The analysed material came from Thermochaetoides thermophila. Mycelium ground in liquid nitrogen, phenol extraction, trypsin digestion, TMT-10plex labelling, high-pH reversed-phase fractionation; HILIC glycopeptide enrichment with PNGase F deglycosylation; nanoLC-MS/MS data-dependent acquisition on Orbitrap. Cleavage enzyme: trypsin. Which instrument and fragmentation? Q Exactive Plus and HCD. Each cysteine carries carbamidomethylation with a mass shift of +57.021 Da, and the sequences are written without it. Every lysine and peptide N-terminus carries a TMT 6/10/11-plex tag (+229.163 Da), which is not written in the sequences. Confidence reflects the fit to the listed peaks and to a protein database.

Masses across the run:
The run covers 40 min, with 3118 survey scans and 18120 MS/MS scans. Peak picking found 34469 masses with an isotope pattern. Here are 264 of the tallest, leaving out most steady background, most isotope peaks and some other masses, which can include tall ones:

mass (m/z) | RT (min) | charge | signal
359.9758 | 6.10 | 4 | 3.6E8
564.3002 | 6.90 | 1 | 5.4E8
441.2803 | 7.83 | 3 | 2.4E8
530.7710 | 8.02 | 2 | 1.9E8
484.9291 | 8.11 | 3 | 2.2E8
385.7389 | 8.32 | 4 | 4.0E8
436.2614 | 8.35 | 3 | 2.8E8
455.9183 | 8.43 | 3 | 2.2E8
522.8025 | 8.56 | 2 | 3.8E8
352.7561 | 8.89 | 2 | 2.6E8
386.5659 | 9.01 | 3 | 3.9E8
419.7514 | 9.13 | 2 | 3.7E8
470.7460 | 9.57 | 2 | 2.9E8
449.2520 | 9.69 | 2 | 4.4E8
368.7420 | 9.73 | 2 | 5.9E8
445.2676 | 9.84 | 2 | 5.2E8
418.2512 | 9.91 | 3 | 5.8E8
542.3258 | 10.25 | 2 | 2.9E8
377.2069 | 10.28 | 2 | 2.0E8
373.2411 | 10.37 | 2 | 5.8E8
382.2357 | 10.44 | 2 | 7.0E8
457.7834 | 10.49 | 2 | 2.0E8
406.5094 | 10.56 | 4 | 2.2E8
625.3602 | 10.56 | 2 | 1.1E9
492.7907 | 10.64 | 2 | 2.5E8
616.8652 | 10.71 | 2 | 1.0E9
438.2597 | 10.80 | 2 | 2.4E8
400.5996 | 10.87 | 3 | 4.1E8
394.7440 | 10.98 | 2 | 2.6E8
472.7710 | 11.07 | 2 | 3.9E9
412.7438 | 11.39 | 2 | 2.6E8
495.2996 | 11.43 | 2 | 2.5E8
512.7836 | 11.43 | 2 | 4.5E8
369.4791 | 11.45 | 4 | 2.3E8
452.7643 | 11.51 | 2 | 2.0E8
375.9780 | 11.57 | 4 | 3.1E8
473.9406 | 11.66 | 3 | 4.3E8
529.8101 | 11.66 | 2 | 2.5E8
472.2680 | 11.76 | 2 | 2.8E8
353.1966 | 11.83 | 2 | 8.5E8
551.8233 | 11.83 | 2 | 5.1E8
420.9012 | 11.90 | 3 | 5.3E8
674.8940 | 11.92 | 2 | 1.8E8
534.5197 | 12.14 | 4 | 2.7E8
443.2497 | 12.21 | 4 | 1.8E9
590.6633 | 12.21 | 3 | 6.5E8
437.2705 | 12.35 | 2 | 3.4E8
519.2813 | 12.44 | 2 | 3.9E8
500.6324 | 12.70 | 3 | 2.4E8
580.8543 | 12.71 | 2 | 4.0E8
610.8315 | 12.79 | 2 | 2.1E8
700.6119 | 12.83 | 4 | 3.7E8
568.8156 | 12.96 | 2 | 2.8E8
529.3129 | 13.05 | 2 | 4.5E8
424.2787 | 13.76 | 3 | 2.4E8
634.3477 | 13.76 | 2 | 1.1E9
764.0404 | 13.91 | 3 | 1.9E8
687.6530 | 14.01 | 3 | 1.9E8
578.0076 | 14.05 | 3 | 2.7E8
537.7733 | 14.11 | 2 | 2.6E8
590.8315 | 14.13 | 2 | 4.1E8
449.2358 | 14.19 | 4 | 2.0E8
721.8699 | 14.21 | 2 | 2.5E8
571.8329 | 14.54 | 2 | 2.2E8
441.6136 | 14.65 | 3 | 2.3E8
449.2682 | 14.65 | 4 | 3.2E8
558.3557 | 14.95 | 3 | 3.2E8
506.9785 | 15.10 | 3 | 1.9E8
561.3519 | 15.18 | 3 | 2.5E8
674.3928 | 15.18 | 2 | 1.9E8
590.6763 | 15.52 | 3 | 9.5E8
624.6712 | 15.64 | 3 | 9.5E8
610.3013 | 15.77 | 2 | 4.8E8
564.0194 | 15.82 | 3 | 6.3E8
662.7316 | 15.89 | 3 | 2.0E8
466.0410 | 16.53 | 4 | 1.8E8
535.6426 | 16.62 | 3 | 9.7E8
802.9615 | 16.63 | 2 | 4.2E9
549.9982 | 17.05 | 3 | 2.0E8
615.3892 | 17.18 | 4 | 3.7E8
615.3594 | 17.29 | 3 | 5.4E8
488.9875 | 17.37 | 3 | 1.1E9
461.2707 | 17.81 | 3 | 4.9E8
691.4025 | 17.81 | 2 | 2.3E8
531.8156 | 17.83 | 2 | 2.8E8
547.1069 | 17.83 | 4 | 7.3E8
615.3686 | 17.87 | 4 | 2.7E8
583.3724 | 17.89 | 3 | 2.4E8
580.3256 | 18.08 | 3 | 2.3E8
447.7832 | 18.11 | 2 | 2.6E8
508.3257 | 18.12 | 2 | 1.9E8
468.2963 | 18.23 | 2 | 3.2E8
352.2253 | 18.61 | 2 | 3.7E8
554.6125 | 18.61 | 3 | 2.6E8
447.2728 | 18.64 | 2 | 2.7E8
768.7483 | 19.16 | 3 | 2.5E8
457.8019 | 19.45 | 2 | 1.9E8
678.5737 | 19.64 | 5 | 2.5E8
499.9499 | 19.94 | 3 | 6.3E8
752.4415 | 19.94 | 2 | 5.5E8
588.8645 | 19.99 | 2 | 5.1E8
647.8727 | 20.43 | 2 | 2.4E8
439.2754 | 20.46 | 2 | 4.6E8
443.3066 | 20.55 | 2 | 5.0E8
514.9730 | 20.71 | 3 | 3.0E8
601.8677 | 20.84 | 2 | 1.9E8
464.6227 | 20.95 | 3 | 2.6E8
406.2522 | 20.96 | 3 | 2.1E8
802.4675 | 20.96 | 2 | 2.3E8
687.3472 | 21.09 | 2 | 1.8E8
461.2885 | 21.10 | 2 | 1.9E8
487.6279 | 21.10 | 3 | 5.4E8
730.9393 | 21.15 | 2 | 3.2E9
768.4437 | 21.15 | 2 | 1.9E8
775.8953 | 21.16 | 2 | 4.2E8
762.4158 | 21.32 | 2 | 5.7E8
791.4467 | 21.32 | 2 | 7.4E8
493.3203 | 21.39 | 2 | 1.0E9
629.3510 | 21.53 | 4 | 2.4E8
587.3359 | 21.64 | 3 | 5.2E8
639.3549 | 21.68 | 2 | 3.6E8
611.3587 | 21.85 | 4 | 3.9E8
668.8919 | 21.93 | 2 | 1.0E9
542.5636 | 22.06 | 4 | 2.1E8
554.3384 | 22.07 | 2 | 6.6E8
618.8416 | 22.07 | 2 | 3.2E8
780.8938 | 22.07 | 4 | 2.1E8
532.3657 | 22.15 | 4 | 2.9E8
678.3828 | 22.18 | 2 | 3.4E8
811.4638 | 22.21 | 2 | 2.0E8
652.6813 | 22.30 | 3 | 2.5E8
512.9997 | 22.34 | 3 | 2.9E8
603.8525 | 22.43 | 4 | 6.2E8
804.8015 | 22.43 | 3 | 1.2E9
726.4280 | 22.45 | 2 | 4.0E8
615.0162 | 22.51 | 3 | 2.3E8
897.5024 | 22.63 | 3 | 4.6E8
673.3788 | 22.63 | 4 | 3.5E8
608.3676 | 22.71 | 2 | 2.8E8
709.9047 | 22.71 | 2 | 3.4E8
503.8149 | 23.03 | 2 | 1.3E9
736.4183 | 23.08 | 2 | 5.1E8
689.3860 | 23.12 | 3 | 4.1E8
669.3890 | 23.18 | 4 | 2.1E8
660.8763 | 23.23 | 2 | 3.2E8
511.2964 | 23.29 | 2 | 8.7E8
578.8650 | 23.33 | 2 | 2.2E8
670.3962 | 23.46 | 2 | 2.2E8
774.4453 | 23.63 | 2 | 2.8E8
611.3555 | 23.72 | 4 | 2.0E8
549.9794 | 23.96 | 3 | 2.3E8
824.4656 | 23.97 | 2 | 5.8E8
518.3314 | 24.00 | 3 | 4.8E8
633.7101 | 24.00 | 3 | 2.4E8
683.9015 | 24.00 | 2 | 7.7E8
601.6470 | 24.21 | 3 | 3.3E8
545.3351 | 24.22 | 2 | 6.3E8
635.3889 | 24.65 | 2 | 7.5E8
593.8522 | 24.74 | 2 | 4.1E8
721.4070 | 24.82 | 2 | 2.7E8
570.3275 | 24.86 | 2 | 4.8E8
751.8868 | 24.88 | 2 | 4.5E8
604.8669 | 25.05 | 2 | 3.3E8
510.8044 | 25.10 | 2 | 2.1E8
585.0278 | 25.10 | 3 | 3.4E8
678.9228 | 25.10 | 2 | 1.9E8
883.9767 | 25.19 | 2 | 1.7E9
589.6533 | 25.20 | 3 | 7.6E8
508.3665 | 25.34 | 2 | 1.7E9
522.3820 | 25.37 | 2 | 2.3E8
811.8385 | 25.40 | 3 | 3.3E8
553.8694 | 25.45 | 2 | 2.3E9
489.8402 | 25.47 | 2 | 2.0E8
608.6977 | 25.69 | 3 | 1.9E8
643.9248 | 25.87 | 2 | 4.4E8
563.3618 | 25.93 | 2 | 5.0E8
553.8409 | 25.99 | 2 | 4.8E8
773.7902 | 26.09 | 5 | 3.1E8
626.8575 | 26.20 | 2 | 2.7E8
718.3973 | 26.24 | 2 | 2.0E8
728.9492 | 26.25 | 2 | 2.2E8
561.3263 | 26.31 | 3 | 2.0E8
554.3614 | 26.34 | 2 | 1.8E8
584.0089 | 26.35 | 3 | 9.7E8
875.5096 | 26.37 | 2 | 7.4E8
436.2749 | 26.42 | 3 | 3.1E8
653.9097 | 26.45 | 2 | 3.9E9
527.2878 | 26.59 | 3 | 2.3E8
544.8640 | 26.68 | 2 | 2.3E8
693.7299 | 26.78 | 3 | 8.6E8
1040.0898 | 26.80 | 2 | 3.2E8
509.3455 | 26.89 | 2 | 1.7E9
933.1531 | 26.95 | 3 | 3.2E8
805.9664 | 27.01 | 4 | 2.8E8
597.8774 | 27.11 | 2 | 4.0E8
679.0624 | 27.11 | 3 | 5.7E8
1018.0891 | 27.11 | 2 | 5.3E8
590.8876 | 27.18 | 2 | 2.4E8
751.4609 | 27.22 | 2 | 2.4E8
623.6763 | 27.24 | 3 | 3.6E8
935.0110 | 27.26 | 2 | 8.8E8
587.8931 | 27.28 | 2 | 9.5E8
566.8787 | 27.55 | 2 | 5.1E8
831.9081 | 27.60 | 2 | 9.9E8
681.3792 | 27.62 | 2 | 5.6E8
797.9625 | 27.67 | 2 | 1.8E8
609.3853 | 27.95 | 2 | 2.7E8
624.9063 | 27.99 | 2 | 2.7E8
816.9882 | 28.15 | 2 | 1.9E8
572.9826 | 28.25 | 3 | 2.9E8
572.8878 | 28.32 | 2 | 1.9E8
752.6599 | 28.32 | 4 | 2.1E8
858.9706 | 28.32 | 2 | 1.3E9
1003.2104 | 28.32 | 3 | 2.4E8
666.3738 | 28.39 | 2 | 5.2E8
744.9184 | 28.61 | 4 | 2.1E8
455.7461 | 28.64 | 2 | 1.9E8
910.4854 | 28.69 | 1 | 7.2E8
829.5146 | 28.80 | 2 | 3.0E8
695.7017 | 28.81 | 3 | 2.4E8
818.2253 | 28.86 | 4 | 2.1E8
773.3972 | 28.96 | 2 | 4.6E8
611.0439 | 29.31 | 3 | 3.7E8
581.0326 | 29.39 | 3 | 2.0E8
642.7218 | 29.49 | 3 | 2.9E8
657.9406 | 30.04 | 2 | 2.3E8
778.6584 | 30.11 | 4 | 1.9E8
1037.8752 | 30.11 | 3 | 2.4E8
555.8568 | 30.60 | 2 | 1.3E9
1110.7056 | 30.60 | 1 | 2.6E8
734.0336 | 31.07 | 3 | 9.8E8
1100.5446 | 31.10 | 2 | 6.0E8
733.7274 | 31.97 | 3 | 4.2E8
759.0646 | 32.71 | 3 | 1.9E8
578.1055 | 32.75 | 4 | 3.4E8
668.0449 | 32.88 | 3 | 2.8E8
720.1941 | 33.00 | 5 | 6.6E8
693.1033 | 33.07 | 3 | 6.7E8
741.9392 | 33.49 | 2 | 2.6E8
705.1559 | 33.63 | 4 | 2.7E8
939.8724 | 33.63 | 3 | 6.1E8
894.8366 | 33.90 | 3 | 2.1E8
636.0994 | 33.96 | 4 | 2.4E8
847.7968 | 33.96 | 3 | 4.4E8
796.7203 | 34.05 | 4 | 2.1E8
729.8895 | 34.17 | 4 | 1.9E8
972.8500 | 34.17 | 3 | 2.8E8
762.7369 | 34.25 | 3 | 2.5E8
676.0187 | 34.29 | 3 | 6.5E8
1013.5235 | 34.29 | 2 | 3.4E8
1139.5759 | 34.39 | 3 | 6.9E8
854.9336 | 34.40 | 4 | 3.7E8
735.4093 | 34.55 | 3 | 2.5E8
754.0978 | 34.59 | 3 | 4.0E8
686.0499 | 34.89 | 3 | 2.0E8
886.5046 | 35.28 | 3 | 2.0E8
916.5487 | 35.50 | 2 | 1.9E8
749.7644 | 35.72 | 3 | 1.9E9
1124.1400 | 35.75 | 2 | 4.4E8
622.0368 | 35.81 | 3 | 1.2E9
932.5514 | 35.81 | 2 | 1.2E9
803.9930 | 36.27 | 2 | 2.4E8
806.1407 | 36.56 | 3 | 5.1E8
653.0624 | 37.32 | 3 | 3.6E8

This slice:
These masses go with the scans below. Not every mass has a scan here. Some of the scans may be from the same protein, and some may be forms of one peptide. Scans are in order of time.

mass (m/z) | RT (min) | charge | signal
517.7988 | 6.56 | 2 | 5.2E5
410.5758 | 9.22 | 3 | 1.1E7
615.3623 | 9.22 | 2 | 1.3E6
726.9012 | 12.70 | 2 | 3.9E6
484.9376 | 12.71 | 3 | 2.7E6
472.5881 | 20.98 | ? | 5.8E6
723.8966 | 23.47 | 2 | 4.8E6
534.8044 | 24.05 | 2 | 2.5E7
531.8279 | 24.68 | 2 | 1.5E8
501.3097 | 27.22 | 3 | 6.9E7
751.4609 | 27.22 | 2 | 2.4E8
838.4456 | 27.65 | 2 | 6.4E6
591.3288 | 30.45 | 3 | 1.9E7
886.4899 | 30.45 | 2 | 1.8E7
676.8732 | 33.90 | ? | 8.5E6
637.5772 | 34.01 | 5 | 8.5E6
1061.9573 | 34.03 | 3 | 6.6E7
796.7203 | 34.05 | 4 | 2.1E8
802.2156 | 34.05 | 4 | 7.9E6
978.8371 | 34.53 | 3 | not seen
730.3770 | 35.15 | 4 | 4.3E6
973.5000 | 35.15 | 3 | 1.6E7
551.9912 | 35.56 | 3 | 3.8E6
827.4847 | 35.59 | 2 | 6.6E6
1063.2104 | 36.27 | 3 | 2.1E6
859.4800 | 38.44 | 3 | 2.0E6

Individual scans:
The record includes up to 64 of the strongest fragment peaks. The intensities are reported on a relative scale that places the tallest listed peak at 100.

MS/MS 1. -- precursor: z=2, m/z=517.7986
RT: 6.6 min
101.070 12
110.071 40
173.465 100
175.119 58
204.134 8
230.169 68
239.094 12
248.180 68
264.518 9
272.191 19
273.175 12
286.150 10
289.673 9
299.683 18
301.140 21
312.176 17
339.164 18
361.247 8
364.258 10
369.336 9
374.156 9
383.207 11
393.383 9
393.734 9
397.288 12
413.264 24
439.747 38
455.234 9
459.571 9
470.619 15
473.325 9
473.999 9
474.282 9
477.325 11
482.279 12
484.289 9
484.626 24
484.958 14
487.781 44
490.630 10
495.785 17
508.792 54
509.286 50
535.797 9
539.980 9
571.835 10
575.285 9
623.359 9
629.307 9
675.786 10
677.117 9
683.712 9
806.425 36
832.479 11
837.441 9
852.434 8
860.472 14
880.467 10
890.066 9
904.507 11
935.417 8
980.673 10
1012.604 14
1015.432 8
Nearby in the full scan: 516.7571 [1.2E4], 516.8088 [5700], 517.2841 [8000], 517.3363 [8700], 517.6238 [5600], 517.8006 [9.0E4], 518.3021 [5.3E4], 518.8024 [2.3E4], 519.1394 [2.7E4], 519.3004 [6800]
Ion assignments: nothing assigned
Rank 1: unidentified

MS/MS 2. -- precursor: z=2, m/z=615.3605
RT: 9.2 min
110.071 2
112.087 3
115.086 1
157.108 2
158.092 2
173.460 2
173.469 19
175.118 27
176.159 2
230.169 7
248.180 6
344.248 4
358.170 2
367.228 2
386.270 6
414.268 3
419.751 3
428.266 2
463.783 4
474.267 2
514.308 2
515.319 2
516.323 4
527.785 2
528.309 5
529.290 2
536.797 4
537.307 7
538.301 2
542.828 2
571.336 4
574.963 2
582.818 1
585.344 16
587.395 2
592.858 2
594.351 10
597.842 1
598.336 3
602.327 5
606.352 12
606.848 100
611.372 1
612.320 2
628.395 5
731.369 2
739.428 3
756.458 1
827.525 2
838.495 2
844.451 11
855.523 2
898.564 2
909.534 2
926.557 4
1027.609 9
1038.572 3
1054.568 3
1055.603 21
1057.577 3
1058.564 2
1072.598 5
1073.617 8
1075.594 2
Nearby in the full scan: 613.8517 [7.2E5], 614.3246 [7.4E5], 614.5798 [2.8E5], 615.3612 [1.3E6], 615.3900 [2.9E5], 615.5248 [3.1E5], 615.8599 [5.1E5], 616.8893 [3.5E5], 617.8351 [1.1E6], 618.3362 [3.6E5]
Ion assignments: immonium R-NH3 (112.087), y1-H2O (157.108), y1-NH3 (158.092), y1 (175.118), tag ion (230.169), y3-NH3 (358.170), b1 (386.270), b5-NH3++ (419.751), b5++ (428.266), b6++ (463.783), y4 (474.267), b7++ (528.309), y5 (602.327), p-H2O++ (606.352), p-NH3++ (606.848), b3-NH3 (611.372), b3 (628.395), y6 (731.369), b4-NH3 (739.428), b4 (756.458), a5 (827.525), b5-NH3 (838.495), y7 (844.451), b5 (855.523), a6 (898.564), b6-NH3 (909.534), b6 (926.557), a7 (1027.609), b7-NH3 (1038.572), b7 (1055.603)
Rank 1: RLEQVAER
Posterior probability: 0.99
Other possibilities: none

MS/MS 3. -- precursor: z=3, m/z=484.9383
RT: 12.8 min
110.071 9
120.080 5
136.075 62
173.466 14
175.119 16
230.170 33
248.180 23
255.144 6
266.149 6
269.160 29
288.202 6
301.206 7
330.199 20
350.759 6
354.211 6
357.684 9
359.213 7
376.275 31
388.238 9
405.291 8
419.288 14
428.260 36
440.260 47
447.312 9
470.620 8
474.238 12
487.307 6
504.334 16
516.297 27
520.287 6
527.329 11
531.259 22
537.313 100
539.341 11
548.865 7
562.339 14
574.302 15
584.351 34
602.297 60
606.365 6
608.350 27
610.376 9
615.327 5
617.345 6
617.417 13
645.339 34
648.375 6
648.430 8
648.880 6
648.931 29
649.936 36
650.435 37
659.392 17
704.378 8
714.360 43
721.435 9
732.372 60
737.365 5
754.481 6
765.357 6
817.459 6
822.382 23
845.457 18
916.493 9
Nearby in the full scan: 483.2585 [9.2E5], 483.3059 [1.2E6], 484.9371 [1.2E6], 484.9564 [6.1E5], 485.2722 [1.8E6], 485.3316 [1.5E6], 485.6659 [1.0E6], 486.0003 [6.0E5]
Ion assignments: y1 (175.119), tag ion (230.170), y2-NH3 (255.144), internal APP (266.149), y5++ (269.160), b1 (301.206), b2 (388.238), y4 (440.260), b3 (516.297), y5-NH3 (520.287), y5 (537.313), y6 (608.350), a4 (617.345), b4 (645.339), a5 (704.378), b5-H2O (714.360), y7 (721.435), b5 (732.372), a6 (817.459), b6 (845.457), b7 (916.493)
Rank 1: ASQESLAPPAPR
Posterior probability: 0.99
Other possibilities: none

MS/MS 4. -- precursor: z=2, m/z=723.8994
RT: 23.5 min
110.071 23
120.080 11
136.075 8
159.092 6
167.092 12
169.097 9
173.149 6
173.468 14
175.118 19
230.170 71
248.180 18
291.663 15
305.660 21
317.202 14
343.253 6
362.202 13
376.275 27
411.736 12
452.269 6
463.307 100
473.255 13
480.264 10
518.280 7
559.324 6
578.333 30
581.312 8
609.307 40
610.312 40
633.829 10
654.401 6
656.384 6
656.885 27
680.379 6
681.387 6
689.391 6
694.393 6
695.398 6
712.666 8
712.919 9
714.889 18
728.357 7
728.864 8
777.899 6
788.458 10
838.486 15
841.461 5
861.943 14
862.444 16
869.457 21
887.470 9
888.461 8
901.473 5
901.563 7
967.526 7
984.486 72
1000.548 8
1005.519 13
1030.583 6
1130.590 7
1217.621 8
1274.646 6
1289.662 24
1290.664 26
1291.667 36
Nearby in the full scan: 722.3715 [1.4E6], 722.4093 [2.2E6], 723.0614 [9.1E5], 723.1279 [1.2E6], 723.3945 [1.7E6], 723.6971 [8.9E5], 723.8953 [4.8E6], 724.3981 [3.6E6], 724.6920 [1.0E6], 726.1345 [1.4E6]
Ion assignments: immonium F (120.080), immonium Y (136.075), tag ion (230.170), b1 (317.202), y1 (376.275), a2 (452.269), y2 (463.307), b2 (480.264), y3 (578.333), a3 (581.312), b3 (609.307), p-H2O++ (714.889), y5 (838.486), a5 (841.461), b5 (869.457), y6 (967.526), b6 (984.486), y7 (1130.590)
Rank 1: SYELFN(deam)SK
Posterior probability: 0.99
Other possibilities: none

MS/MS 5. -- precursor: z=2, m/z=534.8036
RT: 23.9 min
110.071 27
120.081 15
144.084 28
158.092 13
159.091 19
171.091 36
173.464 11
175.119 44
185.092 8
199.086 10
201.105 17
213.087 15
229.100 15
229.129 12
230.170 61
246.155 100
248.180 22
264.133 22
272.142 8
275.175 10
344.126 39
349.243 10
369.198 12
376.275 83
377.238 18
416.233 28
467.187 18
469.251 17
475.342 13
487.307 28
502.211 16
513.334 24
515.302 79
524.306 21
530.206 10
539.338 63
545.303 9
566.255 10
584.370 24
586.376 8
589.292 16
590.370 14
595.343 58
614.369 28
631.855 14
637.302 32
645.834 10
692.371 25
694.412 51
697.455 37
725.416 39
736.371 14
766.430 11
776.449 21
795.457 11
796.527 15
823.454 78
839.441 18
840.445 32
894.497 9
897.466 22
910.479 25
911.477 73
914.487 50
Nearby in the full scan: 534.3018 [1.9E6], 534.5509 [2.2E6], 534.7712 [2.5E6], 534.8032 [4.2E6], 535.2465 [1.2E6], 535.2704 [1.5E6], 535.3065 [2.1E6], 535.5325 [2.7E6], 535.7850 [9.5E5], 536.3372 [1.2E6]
Ion assignments: immonium F (120.081), y1-NH3 (158.092), y1 (175.119), y2-NH3 (229.129), tag ion (230.170), y2 (246.155), a1 (349.243), b1 (377.238), b2 (524.306), y5 (545.303), b3 (595.343), y6 (692.371), b4 (694.412), a5 (795.457), b5 (823.454), b6 (894.497)
Rank 1: FFAVEAR
Posterior probability: 0.99
Other possibilities: none

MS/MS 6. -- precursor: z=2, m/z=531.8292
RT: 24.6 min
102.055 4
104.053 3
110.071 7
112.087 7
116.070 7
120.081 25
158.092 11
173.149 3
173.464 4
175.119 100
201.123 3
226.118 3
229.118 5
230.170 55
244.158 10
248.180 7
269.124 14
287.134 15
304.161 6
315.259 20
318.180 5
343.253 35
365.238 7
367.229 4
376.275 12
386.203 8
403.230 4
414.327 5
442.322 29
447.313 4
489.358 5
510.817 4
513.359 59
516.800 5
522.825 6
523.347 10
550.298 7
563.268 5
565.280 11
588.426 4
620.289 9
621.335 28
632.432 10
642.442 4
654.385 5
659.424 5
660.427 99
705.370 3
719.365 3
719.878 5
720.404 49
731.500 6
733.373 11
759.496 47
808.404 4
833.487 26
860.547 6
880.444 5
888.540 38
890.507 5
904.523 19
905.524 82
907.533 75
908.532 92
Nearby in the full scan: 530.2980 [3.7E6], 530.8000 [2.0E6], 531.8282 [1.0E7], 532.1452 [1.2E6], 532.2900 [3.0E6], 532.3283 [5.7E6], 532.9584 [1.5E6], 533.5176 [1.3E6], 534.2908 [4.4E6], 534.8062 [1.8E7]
Ion assignments: immonium E (102.055), immonium R-NH3 (112.087), immonium F (120.081), y1-NH3 (158.092), y1 (175.119), internal VE-CO (201.123), internal VE (229.118), tag ion (230.170), y2-NH3 (287.134), y2 (304.161), a1 (315.259), internal VAF (318.180), b1 (343.253), y3-NH3 (386.203), y3 (403.230), a2 (414.327), b2 (442.322), b3 (513.359), p-H2O++ (522.825), y4 (550.298), y5 (621.335), a4 (632.432), b4 (660.427), y6 (720.404), a5 (731.500), b5 (759.496), a6 (860.547), b6 (888.540)
Rank 1: LVAFVER
Posterior probability: 0.99
Other possibilities: none

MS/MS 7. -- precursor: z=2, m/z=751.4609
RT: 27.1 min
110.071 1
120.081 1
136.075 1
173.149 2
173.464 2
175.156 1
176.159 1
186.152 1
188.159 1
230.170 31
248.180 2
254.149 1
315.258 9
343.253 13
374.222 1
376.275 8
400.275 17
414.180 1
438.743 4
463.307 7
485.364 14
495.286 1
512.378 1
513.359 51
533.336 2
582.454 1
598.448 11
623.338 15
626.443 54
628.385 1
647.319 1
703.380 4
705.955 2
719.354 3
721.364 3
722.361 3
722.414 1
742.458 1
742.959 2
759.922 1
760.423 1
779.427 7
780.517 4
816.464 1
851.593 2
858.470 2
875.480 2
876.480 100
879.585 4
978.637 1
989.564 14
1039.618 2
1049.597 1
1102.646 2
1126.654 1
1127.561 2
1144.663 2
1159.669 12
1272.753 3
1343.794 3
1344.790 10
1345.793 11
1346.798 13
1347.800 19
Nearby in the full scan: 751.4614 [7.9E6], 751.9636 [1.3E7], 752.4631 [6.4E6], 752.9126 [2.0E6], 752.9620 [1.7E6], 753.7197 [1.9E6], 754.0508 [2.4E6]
Ion assignments: tag ion (230.170), internal PGV (254.149), a1 (315.258), b1 (343.253), y1 (376.275), b2 (400.275), internal PGVC (414.180), y6++ (438.743), y2 (463.307), a3 (485.364), y7++ (495.286), b3 (513.359), a4 (598.448), y3 (623.338), b4 (626.443), p-H2O++ (742.458), p-H2O++ isotope (742.959), y5 (779.427), b6 (780.517), a7 (851.593), y6-H2O (858.470), y6 (876.480), b7 (879.585), y7 (989.564), b8 (1039.618), y8 (1102.646), b9 (1126.654), y9 (1159.669)
Rank 1: LGLLPGVCSK
Posterior probability: 0.99
Other possibilities: none

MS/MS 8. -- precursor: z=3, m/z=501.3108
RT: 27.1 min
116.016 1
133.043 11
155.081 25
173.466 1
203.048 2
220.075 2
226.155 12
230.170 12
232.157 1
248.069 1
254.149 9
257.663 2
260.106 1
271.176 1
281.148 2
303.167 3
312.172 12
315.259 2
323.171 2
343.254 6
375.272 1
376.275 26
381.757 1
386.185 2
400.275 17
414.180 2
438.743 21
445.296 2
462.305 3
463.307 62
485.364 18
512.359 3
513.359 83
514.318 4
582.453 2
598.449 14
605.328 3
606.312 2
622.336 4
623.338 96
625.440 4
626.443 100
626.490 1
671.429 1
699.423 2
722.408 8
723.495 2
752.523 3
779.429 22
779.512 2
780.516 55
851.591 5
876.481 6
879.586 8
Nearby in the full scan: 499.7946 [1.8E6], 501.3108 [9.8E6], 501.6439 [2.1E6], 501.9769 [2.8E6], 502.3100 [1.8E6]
Same neutral mass as scan 7, at another charge and at about the same time. The peaks in common include that scan's b6, b7, y1, y2, y3, y5, y6 and y6++.
Ion assignments: immonium C(cam) (133.043), internal PG (155.081), internal CS-CO (220.075), tag ion (230.170), y2++ (232.157), internal CS (248.069), internal PGV (254.149), internal VC (260.106), y3-H2O++ (303.167), y3++ (312.172), a1 (315.259), b1 (343.254), y1 (376.275), b2 (400.275), internal PGVC (414.180), y6++ (438.743), y2-H2O (445.296), y2 (463.307), a3 (485.364), b3 (513.359), a4 (598.449), y3-H2O (605.328), y3-NH3 (606.312), y3 (623.338), b4 (626.443), y4 (722.408), b5 (723.495), a6 (752.523), y5 (779.429), b6 (780.516), a7 (851.591), y6 (876.481), b7 (879.586)
Rank 1: LGLLPGVCSK
Posterior probability: 0.99
Other possibilities: none

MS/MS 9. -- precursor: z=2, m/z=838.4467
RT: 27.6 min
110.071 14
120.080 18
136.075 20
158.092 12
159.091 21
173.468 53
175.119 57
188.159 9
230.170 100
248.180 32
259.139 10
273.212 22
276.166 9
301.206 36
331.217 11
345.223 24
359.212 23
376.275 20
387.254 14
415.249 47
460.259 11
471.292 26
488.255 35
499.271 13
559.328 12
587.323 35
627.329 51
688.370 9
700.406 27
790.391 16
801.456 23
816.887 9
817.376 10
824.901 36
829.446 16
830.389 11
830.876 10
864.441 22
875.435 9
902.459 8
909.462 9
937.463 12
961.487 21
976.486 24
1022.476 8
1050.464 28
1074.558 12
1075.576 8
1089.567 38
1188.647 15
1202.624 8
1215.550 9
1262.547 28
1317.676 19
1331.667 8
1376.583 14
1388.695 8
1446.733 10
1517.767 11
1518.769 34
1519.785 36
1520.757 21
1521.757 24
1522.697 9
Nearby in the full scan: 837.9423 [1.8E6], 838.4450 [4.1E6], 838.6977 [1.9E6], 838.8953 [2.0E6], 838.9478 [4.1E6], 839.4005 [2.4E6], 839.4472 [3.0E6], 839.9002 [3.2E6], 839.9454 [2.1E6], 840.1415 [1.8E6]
Ion assignments: y1-NH3 (158.092), y1 (175.119), tag ion (230.170), a1 (331.217), y3 (345.223), b1 (359.212), a2 (460.259), b2 (488.255), a3 (559.328), b3 (587.323), b4 (700.406), b5 (801.456), p-H2O++ (829.446), y7 (875.435), b6 (961.487), y8 (976.486), b7 (1074.558), y9 (1089.567), y10 (1188.647), b8 (1202.624), y11 (1317.676), b9 (1331.667), b10 (1388.695)
Rank 1: EEVLTCLQEGLR
Posterior probability: 0.99
Other possibilities: none

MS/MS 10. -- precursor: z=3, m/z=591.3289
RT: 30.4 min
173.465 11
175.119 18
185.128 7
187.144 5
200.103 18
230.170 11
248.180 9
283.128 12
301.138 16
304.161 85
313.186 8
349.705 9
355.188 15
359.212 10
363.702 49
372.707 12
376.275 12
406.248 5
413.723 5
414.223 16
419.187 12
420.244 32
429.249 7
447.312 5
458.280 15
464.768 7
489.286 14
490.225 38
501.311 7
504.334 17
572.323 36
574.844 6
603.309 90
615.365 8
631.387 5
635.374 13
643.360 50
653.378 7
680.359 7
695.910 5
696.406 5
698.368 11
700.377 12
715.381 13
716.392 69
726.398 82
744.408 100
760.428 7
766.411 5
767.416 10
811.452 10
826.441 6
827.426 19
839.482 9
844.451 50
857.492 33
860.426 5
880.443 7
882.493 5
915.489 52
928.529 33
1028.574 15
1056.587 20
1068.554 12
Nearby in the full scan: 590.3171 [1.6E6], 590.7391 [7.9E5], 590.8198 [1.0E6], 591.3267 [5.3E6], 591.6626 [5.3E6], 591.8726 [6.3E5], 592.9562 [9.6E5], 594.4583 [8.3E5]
Ion assignments: y1 (175.119), internal LA (185.128), internal AQ (200.103), tag ion (230.170), y2 (304.161), internal LAQ (313.186), b1 (359.212), y7-H2O++ (413.723), y3 (419.187), b2 (458.280), y4 (490.225), b3 (572.323), y5 (603.309), a4 (615.365), b4 (643.360), y6 (716.392), b5-H2O (726.398), b5 (744.408), y7-H2O (826.441), y7-NH3 (827.426), b6-H2O (839.482), y7 (844.451), b6 (857.492), y8 (915.489), b7 (928.529), y9 (1028.574), b8 (1056.587)
Rank 1: EVNATLAQILADER
Posterior probability: 0.99
Other possibilities: none

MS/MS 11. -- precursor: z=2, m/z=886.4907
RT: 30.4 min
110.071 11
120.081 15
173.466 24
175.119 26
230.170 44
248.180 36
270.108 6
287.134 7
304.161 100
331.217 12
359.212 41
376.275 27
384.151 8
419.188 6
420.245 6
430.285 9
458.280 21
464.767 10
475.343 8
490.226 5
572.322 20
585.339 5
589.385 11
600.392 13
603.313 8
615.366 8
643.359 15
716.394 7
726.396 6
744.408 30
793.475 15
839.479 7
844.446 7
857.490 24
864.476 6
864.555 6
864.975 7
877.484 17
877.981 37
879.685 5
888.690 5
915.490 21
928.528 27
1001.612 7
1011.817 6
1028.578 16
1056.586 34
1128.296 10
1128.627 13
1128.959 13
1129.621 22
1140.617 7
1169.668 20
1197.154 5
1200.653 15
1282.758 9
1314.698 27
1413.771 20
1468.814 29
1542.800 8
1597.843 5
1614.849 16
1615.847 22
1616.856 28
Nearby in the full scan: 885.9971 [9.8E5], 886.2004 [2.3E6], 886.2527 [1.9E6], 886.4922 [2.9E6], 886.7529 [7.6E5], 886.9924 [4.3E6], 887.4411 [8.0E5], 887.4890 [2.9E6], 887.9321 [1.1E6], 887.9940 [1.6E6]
The same neutral mass as scan 10, at another charge and at about the same time. Recurring here: that scan's y2, y3, y4, y5, y6, y7, y8 and y9.
Ion assignments: y1 (175.119), tag ion (230.170), y2-NH3 (287.134), y2 (304.161), a1 (331.217), b1 (359.212), y3 (419.188), a2 (430.285), b2 (458.280), y4 (490.226), b3 (572.322), y5 (603.313), a4 (615.366), b4 (643.359), y6 (716.394), b5-H2O (726.396), b5 (744.408), b6-H2O (839.479), y7 (844.446), b6 (857.490), p-H2O++ (877.484), p-NH3++ (877.981), y8 (915.490), b7 (928.528), y9 (1028.578), b8 (1056.586), y10 (1129.621), b9 (1169.668), y11 (1200.653), b10 (1282.758), y12 (1314.698), y13 (1413.771), b12 (1468.814), b13 (1597.843)
Rank 1: EVNATLAQILADER
Posterior probability: 0.99
Other possibilities: none

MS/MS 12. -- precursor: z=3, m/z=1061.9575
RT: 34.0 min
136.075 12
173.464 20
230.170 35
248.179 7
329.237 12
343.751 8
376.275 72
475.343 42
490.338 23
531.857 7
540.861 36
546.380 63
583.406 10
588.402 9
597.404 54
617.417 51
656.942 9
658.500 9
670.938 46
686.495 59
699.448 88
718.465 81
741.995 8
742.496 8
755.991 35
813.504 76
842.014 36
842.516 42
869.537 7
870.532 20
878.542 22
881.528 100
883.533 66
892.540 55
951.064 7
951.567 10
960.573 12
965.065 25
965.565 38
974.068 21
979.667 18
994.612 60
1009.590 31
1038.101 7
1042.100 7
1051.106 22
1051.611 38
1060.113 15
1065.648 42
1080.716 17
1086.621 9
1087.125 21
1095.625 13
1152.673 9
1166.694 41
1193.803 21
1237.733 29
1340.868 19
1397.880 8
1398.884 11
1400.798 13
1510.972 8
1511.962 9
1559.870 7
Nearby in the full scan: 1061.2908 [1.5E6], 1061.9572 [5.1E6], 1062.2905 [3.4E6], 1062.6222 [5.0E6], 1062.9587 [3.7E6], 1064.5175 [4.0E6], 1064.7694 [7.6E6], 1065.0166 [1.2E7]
Ion assignments: immonium Y (136.075), tag ion (230.170), b1 (329.237), b2++ (343.751), y1 (376.275), y2 (475.343), b5++ (490.338), b6-H2O++ (531.857), b6++ (540.861), y3 (546.380), b7-H2O++ (588.402), b7++ (597.404), y4 (617.417), a2 (658.500), b8++ (670.938), b2 (686.495), b9++ (699.448), y5 (718.465), b10++ (755.991), b11++ (813.504), b12++ (842.014), b12++ isotope (842.516), y6 (881.528), b13-H2O++ (883.533), b13++ (892.540), b14-H2O++ (965.065), b14-NH3++ (965.565), b14++ (974.068), b5 (979.667), y7 (994.612), b15++ (1009.590), b16-H2O++ (1051.106), b16-H2O++ isotope (1051.611), b16++ (1060.113), y8 (1065.648), b6 (1080.716), b17-H2O++ (1086.621), b17-NH3++ (1087.125), b17++ (1095.625), y9 (1166.694), b7 (1193.803), y10 (1237.733), b8 (1340.868), b9 (1397.880), b9 isotope (1398.884), y11 (1400.798), b10 (1510.972)
Rank 1: VKPPVTLFGLDGTYATALYTAAVK
Posterior probability: 0.99
Other possibilities: none

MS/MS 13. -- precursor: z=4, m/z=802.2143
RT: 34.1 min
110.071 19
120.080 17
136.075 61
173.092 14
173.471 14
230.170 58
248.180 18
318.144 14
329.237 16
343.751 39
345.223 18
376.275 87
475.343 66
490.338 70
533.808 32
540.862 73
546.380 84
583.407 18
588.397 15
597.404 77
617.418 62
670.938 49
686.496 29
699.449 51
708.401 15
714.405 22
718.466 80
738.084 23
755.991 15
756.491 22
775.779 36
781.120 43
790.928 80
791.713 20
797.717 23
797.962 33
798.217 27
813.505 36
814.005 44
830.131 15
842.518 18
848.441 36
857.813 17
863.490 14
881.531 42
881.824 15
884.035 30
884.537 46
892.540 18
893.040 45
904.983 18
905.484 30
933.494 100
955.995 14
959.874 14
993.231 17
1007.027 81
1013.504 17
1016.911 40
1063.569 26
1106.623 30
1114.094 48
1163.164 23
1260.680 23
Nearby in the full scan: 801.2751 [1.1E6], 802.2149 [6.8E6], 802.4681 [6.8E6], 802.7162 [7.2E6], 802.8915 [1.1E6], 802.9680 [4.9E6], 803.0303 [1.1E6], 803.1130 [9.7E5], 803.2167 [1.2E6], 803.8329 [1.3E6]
Ion assignments: nothing assigned
Rank 1: no confident match

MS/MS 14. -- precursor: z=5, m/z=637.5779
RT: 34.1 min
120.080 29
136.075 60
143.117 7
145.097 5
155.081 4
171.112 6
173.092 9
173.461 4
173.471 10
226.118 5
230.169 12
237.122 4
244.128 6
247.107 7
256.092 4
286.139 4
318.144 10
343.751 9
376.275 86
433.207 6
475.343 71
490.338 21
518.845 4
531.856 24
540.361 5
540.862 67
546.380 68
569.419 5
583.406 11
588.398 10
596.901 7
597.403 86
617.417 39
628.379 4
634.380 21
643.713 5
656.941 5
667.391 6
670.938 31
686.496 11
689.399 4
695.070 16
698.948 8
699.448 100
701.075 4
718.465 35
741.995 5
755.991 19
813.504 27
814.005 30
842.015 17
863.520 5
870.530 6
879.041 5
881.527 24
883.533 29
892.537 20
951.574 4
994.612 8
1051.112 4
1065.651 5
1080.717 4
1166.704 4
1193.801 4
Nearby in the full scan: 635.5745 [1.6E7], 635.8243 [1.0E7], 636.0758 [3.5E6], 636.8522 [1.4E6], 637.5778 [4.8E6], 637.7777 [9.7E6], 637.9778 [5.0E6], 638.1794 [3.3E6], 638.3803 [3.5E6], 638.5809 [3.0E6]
Same neutral mass as scan 12, at another charge and at about the same time. Shared peaks include that scan's y2, y3, y4, y5, y6, y7, y8 and y9.
Ion assignments: immonium F (120.080), immonium Y (136.075), internal GL-CO (143.117), internal AT-CO (145.097), internal AT-H2O (155.081), internal GL (171.112), internal AT (173.092), internal ATA-H2O (226.118), tag ion (230.169), internal ATA (244.128), internal GLD (286.139), b2++ (343.751), y1 (376.275), internal FGLD (433.207), y2 (475.343), b5++ (490.338), b6-H2O++ (531.856), b6++ (540.862), y3 (546.380), b7-H2O++ (588.398), b7++ (597.403), y4 (617.417), b8++ (670.938), b2 (686.496), b9++ (699.448), y5 (718.465), b10++ (755.991), b11++ (813.504), b11++ isotope (814.005), b12++ (842.015), y6-H2O (863.520), y6 (881.527), b13-H2O++ (883.533), b13++ (892.537), y7 (994.612), b16-H2O++ (1051.112), y8 (1065.651), b6 (1080.717), y9 (1166.704), b7 (1193.801)
Rank 1: VKPPVTLFGLDGTYATALYTAAVK
Posterior probability: 0.99
Other possibilities: none

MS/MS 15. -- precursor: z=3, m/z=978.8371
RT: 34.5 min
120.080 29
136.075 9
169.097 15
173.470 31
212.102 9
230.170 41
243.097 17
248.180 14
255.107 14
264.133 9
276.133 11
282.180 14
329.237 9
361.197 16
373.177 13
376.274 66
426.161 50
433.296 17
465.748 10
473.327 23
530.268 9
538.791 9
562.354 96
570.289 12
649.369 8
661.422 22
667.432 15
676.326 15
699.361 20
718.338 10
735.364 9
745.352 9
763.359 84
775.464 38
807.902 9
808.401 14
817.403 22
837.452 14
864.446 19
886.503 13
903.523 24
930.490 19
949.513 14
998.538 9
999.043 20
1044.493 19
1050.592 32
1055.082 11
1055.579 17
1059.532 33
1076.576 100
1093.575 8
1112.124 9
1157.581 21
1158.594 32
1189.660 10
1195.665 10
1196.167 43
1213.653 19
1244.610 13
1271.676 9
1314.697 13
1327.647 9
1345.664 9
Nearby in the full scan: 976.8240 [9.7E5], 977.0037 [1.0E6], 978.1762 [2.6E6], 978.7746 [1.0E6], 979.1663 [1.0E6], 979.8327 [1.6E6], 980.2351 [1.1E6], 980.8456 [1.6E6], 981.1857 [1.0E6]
Ion assignments: immonium F (120.080), immonium Y (136.075), tag ion (230.170), y1 (376.274), y2 (562.354), y3 (661.422), b4 (676.326), b5-CH4SO (699.361), a5 (735.364), b5-H2O (745.352), b5 (763.359), y4 (775.464), y5-NH3 (886.503), y5 (903.523), b8 (1044.493), y6 (1050.592), b9-CH4SO (1093.575), b9 (1157.581), y7 (1213.653), b10 (1244.610), y8 (1314.697), b11-H2O (1327.647), b11 (1345.664)
Rank 1: GQNM(ox)SPPSLSTFQTYFQNVWK
Posterior probability: 0.90
Other possibilities: none

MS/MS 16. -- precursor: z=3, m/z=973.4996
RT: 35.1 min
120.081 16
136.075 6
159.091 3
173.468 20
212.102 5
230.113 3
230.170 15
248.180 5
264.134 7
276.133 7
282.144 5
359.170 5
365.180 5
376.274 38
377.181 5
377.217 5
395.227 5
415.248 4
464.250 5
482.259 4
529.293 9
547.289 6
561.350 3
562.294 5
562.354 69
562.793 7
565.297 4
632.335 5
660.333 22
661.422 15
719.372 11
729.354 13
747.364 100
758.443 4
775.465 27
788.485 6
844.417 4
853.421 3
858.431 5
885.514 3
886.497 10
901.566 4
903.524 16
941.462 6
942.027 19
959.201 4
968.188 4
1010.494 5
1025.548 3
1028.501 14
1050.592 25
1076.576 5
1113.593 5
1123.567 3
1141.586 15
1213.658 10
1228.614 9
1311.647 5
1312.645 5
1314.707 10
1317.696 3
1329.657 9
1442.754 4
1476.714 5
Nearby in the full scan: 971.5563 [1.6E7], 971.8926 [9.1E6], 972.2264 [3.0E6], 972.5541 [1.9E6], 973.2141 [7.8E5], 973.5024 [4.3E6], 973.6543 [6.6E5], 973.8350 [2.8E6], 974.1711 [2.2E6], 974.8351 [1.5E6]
Against scan 15, the neutral mass is about 16.01 Da lighter. Shared peaks include that scan's y1, y2, y3, y4, y5, y6, y7 and y8. Moved by the same mass: that scan's b5 to 747.364, b8 to 1028.501, b9 to 1141.586, b10 to 1228.614, b11 to 1329.657.
Ion assignments: immonium F (120.081), immonium Y (136.075), immonium W (159.091), internal QT-H2O (212.102), internal QT (230.113), tag ion (230.170), internal SPP-H2O (264.134), internal FQ (276.133), internal SPP (282.144), internal TFQ-H2O (359.170), y1 (376.274), internal TFQ (377.181), internal PPSL (395.227), b2 (415.248), internal PPSLS (482.259), b3 (529.293), y2 (562.354), a4 (632.335), b4 (660.333), y3 (661.422), a5 (719.372), b5-H2O (729.354), b5 (747.364), y4-NH3 (758.443), y4 (775.465), b6 (844.417), y5-NH3 (886.497), y5 (903.524), b7 (941.462), b8-H2O (1010.494), b8 (1028.501), y6 (1050.592), a9 (1113.593), b9-H2O (1123.567), b9 (1141.586), y7 (1213.658), b10 (1228.614), b11-H2O (1311.647), b11-NH3 (1312.645), y8 (1314.707), b11 (1329.657), y9 (1442.754)
Rank 1: GQNMSPPSLSTFQTYFQNVWK
Posterior probability: 0.99
Other possibilities: none

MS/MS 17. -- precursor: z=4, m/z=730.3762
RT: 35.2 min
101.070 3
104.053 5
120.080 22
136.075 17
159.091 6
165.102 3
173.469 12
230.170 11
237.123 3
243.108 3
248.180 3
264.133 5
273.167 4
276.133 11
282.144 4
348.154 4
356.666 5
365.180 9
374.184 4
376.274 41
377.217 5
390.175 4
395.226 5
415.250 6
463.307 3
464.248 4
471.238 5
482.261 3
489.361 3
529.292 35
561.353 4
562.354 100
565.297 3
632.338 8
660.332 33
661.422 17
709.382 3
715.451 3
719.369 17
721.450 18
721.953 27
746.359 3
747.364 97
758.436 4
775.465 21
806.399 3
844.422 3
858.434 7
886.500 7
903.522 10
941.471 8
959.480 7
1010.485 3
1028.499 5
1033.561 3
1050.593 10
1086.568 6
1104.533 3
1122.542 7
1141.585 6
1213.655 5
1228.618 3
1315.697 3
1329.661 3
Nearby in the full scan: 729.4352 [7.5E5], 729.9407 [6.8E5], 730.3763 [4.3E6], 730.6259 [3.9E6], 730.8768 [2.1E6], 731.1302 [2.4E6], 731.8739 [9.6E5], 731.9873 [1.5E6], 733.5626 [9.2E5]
The same neutral mass as scan 16, at another charge and at about the same time. Shared peaks include scan 16's b11, y1, y2, y3, y4, y5, y6 and y7.
Ion assignments: immonium Q (101.070), immonium M (104.053), immonium F (120.080), immonium Y (136.075), immonium W (159.091), tag ion (230.170), internal QN (243.108), internal SPP-H2O (264.133), y2-NH3++ (273.167), internal FQ (276.133), internal SPP (282.144), y1 (376.274), internal FQN (390.175), internal PPSL (395.226), b2 (415.250), internal PPSLS (482.261), b3 (529.292), y2 (562.354), a4 (632.338), b4 (660.332), y3 (661.422), a5 (719.369), b5 (747.364), y4-NH3 (758.436), y4 (775.465), b6 (844.422), y5-NH3 (886.500), y5 (903.522), b7 (941.471), b8-H2O (1010.485), b8 (1028.499), y6-NH3 (1033.561), y6 (1050.593), y16++ (1086.568), b9 (1141.585), y7 (1213.655), b10 (1228.618), b11 (1329.661)
Rank 1: GQNMSPPSLSTFQTYFQNVWK
Posterior probability: 0.99
Other possibilities: none

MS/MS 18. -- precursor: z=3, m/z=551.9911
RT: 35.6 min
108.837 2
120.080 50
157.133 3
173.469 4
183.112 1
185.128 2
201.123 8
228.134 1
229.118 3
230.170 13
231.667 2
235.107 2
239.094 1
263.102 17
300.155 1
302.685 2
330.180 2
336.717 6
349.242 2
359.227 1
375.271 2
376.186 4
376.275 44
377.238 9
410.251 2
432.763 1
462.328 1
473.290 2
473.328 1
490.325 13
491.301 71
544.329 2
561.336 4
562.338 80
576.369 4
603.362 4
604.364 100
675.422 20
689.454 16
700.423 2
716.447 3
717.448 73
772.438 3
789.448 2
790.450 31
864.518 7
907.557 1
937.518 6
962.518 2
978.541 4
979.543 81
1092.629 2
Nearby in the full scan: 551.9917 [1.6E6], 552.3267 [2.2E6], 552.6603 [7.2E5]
Ion assignments: immonium F (120.080), internal LA-CO (157.133), internal LA (185.128), internal DL-CO (201.123), internal LN (228.134), internal DL (229.118), tag ion (230.170), internal FD-CO (235.107), internal FD (263.102), internal DLA (300.155), a1 (349.242), internal IFD (376.186), y1 (376.275), b1 (377.238), a2 (462.328), y2-H2O (473.290), b2 (490.325), y2 (491.301), y3-H2O (544.329), y3 (562.338), a3 (576.369), b3 (604.364), y4 (675.422), a4 (689.454), b4-NH3 (700.423), b4 (717.448), y5-H2O (772.438), y5 (790.450), b5 (864.518), y6 (937.518), b6-NH3 (962.518), b6 (979.543), b7 (1092.629)
Rank 1: FLNIFDLADK
Posterior probability: 0.99
Other possibilities: none

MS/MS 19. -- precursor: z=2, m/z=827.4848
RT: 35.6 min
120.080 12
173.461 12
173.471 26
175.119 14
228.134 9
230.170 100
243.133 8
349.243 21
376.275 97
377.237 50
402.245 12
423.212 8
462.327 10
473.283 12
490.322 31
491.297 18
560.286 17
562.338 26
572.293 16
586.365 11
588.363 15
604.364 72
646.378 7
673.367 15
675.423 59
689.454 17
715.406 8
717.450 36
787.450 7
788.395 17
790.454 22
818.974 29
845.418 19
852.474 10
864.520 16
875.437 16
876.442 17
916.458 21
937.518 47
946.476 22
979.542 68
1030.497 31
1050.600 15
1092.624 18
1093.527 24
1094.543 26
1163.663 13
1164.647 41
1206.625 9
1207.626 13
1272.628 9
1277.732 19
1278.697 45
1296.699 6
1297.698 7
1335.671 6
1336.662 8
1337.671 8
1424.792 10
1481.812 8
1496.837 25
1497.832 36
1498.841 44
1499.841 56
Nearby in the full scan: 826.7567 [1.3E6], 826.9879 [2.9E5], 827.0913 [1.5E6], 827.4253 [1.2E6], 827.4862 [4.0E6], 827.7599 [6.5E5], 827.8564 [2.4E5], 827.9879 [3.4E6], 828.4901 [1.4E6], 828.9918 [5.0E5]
Same neutral mass as scan 18, at another charge and at about the same time. The peaks in common include scan 18's b6, b7, y1, y2, y3, y4, y5 and y6.
Ion assignments: immonium F (120.080), internal LN (228.134), tag ion (230.170), a1 (349.243), y1 (376.275), b1 (377.237), a2 (462.327), b2 (490.322), y2 (491.297), y3 (562.338), b3 (604.364), y4 (675.423), a4 (689.454), b4 (717.450), y5 (790.454), p-NH3++ (818.974), b5 (864.520), y6 (937.518), b6 (979.542), y7 (1050.600), b7 (1092.624), b8 (1163.663), y8 (1164.647), y9 (1277.732), b9 (1278.697)
Rank 1: FLNIFDLADK
Posterior probability: 0.99
Other possibilities: none

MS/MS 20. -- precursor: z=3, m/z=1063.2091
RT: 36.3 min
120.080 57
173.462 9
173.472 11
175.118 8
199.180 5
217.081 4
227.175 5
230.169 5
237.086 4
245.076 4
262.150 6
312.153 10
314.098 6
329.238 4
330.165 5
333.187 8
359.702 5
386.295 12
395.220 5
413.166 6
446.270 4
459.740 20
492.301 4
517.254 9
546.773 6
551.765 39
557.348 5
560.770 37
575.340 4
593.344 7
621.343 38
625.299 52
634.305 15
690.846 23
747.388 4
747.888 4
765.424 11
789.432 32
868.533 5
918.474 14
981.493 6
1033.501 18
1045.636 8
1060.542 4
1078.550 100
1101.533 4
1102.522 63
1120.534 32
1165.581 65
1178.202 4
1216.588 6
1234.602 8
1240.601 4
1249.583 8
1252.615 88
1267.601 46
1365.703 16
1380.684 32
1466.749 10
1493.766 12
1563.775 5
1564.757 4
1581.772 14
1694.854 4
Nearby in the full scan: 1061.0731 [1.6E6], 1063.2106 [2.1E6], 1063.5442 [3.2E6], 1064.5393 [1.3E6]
Ion assignments: immonium F (120.080), y1 (175.118), internal LL-CO (199.180), internal DT (217.081), internal LL (227.175), tag ion (230.169), internal ED (245.076), y2 (262.150), internal LDT-H2O (312.153), b1 (329.238), internal LDT (330.165), y3 (333.187), internal PAED (413.166), y4 (446.270), b2 (492.301), y5 (593.344), b3 (621.343), y7 (765.424), b5 (789.432), b6 (918.474), y9 (981.493), b7 (1033.501), y10-H2O (1060.542), y10 (1078.550), b8-H2O (1102.522), b8 (1120.534), y11 (1165.581), y12-H2O (1234.602), b9-H2O (1249.583), y12 (1252.615), b9 (1267.601), y13 (1365.703), b10 (1380.684), y14 (1466.749), b11 (1493.766), y15-NH3 (1564.757), y15 (1581.772), y16 (1694.854)
Rank 1: VYEPAEDSFLLLDTLSSPSETAFLASR
Posterior probability: 0.99
Other possibilities: none

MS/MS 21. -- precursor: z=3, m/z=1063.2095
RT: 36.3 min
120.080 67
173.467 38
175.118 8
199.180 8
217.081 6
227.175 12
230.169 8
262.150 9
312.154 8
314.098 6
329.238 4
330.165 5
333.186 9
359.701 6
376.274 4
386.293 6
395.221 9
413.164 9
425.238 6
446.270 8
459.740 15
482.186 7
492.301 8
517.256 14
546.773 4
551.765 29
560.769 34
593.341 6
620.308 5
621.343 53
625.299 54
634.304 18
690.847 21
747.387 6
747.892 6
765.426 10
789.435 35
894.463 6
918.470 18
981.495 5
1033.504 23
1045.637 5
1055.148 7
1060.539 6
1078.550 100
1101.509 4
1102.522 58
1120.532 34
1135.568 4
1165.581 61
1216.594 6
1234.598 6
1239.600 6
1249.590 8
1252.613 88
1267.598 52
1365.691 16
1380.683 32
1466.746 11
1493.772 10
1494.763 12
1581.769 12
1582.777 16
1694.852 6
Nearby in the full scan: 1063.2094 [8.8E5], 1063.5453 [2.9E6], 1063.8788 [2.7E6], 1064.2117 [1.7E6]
Same precursor as scan 20 and at about the same time. Recurring here: scan 20's y9, y10, y11, y12, y13, y14, y15 and y16.
Ion assignments: immonium F (120.080), y1 (175.118), internal LL-CO (199.180), internal DT (217.081), internal LL (227.175), tag ion (230.169), y2 (262.150), internal LDT-H2O (312.154), b1 (329.238), internal LDT (330.165), y3 (333.186), internal PAED (413.164), y4 (446.270), b2 (492.301), y5 (593.341), b3 (621.343), y7 (765.426), b5 (789.435), y8 (894.463), b6 (918.470), y9 (981.495), b7 (1033.504), y10-H2O (1060.539), y10 (1078.550), b8-H2O (1102.522), b8 (1120.532), y21++ (1135.568), y11 (1165.581), y12-H2O (1234.598), a9 (1239.600), b9-H2O (1249.590), y12 (1252.613), b9 (1267.598), y13 (1365.691), b10 (1380.683), y14 (1466.746), b11 (1493.772), b11 isotope (1494.763), y15 (1581.769), y15 isotope (1582.777), y16 (1694.852)
Rank 1: VYEPAEDSFLLLDTLSSPSETAFLASR
Posterior probability: 0.99
Other possibilities: none

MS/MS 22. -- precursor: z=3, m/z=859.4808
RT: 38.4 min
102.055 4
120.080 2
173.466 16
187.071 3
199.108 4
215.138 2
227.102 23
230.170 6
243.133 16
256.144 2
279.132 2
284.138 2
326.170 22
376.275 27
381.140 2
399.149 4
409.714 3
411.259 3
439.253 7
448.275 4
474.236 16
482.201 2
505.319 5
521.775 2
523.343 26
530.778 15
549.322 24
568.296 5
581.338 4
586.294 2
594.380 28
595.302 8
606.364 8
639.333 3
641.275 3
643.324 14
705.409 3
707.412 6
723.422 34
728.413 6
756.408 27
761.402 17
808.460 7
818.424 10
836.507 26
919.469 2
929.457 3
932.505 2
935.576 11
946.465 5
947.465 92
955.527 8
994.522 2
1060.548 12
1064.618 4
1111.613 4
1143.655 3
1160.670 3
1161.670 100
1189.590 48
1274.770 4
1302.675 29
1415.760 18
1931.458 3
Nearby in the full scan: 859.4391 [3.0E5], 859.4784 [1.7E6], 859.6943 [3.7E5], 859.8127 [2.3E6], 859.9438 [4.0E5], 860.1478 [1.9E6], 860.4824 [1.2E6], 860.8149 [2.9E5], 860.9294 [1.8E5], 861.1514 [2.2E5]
Ion assignments: immonium E (102.055), immonium F (120.080), internal GE (187.071), internal TP (199.108), internal EL-CO (215.138), internal PE (227.102), tag ion (230.170), internal EL (243.133), internal PEV (326.170), y1 (376.275), internal PDGE (399.149), internal IPEV (439.253), b2 (448.275), y2 (523.343), b3 (549.322), internal PEVIE (568.296), y8++ (581.338), y3 (594.380), internal PEVIEA (639.333), internal PDGELE (641.275), y4-H2O (705.409), y4 (723.422), b5 (761.402), b6 (818.424), y5 (836.507), a7 (919.469), b7-H2O (929.457), y6 (935.576), b7 (947.465), b8 (1060.548), y7 (1064.618), y8-H2O (1143.655), y8 (1161.670), b9 (1189.590), b10 (1302.675), b11 (1415.760)
Rank 1: AFTPDGELELIPEVIEAFK
Posterior probability: 0.99
Other possibilities: none

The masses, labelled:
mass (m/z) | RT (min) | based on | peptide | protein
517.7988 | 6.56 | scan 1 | unlabelled | -
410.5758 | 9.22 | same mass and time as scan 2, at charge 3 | RLEQVAER | Uncharacterized protein (G0RYP3)
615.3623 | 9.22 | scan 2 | RLEQVAER | Uncharacterized protein (G0RYP3)
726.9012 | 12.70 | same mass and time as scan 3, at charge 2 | ASQESLAPPAPR | Uncharacterized protein (G0RYP3)
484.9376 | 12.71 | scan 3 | ASQESLAPPAPR | Uncharacterized protein (G0RYP3)
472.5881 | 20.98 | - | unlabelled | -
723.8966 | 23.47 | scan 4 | SYELFN(deam)SK | cprA
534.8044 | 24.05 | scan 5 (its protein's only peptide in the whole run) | FFAVEAR | Putative mitochondrial oxaloacetate protein (G0SFJ8) (rests on one peptide)
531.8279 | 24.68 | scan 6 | LVAFVER | ATP synthase-like protein (G0SCT4)
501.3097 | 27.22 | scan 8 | LGLLPGVCSK | ATP synthase subunit 5, mitochondrial (G0RY90)
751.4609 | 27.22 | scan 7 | LGLLPGVCSK | ATP synthase subunit 5, mitochondrial (G0RY90)
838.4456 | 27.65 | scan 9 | EEVLTCLQEGLR | Uncharacterized protein (G0RYP3)
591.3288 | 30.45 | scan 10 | EVNATLAQILADER | cprA
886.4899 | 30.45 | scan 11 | EVNATLAQILADER | cprA
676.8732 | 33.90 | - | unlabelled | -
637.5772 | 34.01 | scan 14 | VKPPVTLFGLDGTYATALYTAAVK | ATP synthase subunit 5, mitochondrial (G0RY90)
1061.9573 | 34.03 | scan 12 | VKPPVTLFGLDGTYATALYTAAVK | ATP synthase subunit 5, mitochondrial (G0RY90)
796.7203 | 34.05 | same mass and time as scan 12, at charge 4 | VKPPVTLFGLDGTYATALYTAAVK | ATP synthase subunit 5, mitochondrial (G0RY90)
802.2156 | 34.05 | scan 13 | unlabelled | -
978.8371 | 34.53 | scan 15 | GQNM(ox)SPPSLSTFQTYFQNVWK | ATP synthase-like protein (G0SCT4)
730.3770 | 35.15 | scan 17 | GQNMSPPSLSTFQTYFQNVWK | ATP synthase-like protein (G0SCT4)
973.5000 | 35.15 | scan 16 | GQNMSPPSLSTFQTYFQNVWK | ATP synthase-like protein (G0SCT4)
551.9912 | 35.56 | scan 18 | FLNIFDLADK | cprA
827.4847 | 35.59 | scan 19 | FLNIFDLADK | cprA
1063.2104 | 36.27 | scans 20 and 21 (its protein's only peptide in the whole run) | VYEPAEDSFLLLDTLSSPSETAFLASR | Uncharacterized protein (G0RZL1) (rests on one peptide)
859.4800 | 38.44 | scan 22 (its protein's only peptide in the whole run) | AFTPDGELELIPEVIEAFK | protein-histidine N-methyltransferase (G0SF63) (rests on one peptide)

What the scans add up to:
- Scans 2, 3 and 9: 3 peptides of Uncharacterized protein (CTHT_0007400, G0RYP3, Chaetomium thermophilum). These scans cover residues 135-146, 571-578 and 715-726 of its 2563 residues.
- Scans 4, 10, 11, 18 and 19: 3 peptides of NADPH--cytochrome P450 reductase (cprA, G0S5R5, Chaetomium thermophilum). These scans cover residues 398-405, 443-452 and 768-781 of its 806 residues.
- Scans 6, 15, 16 and 17: 2 peptides of ATP synthase-like protein (CTHT_0058350, G0SCT4, Chaetomium thermophilum). These scans cover residues 91-97 and 119-139 of its 202 residues.
- Scans 7, 8, 12 and 14: 2 peptides of ATP synthase subunit 5, mitochondrial (CTHT_0005850, G0RY90, Chaetomium thermophilum). These scans cover residues 36-59 and 128-137 of its 225 residues.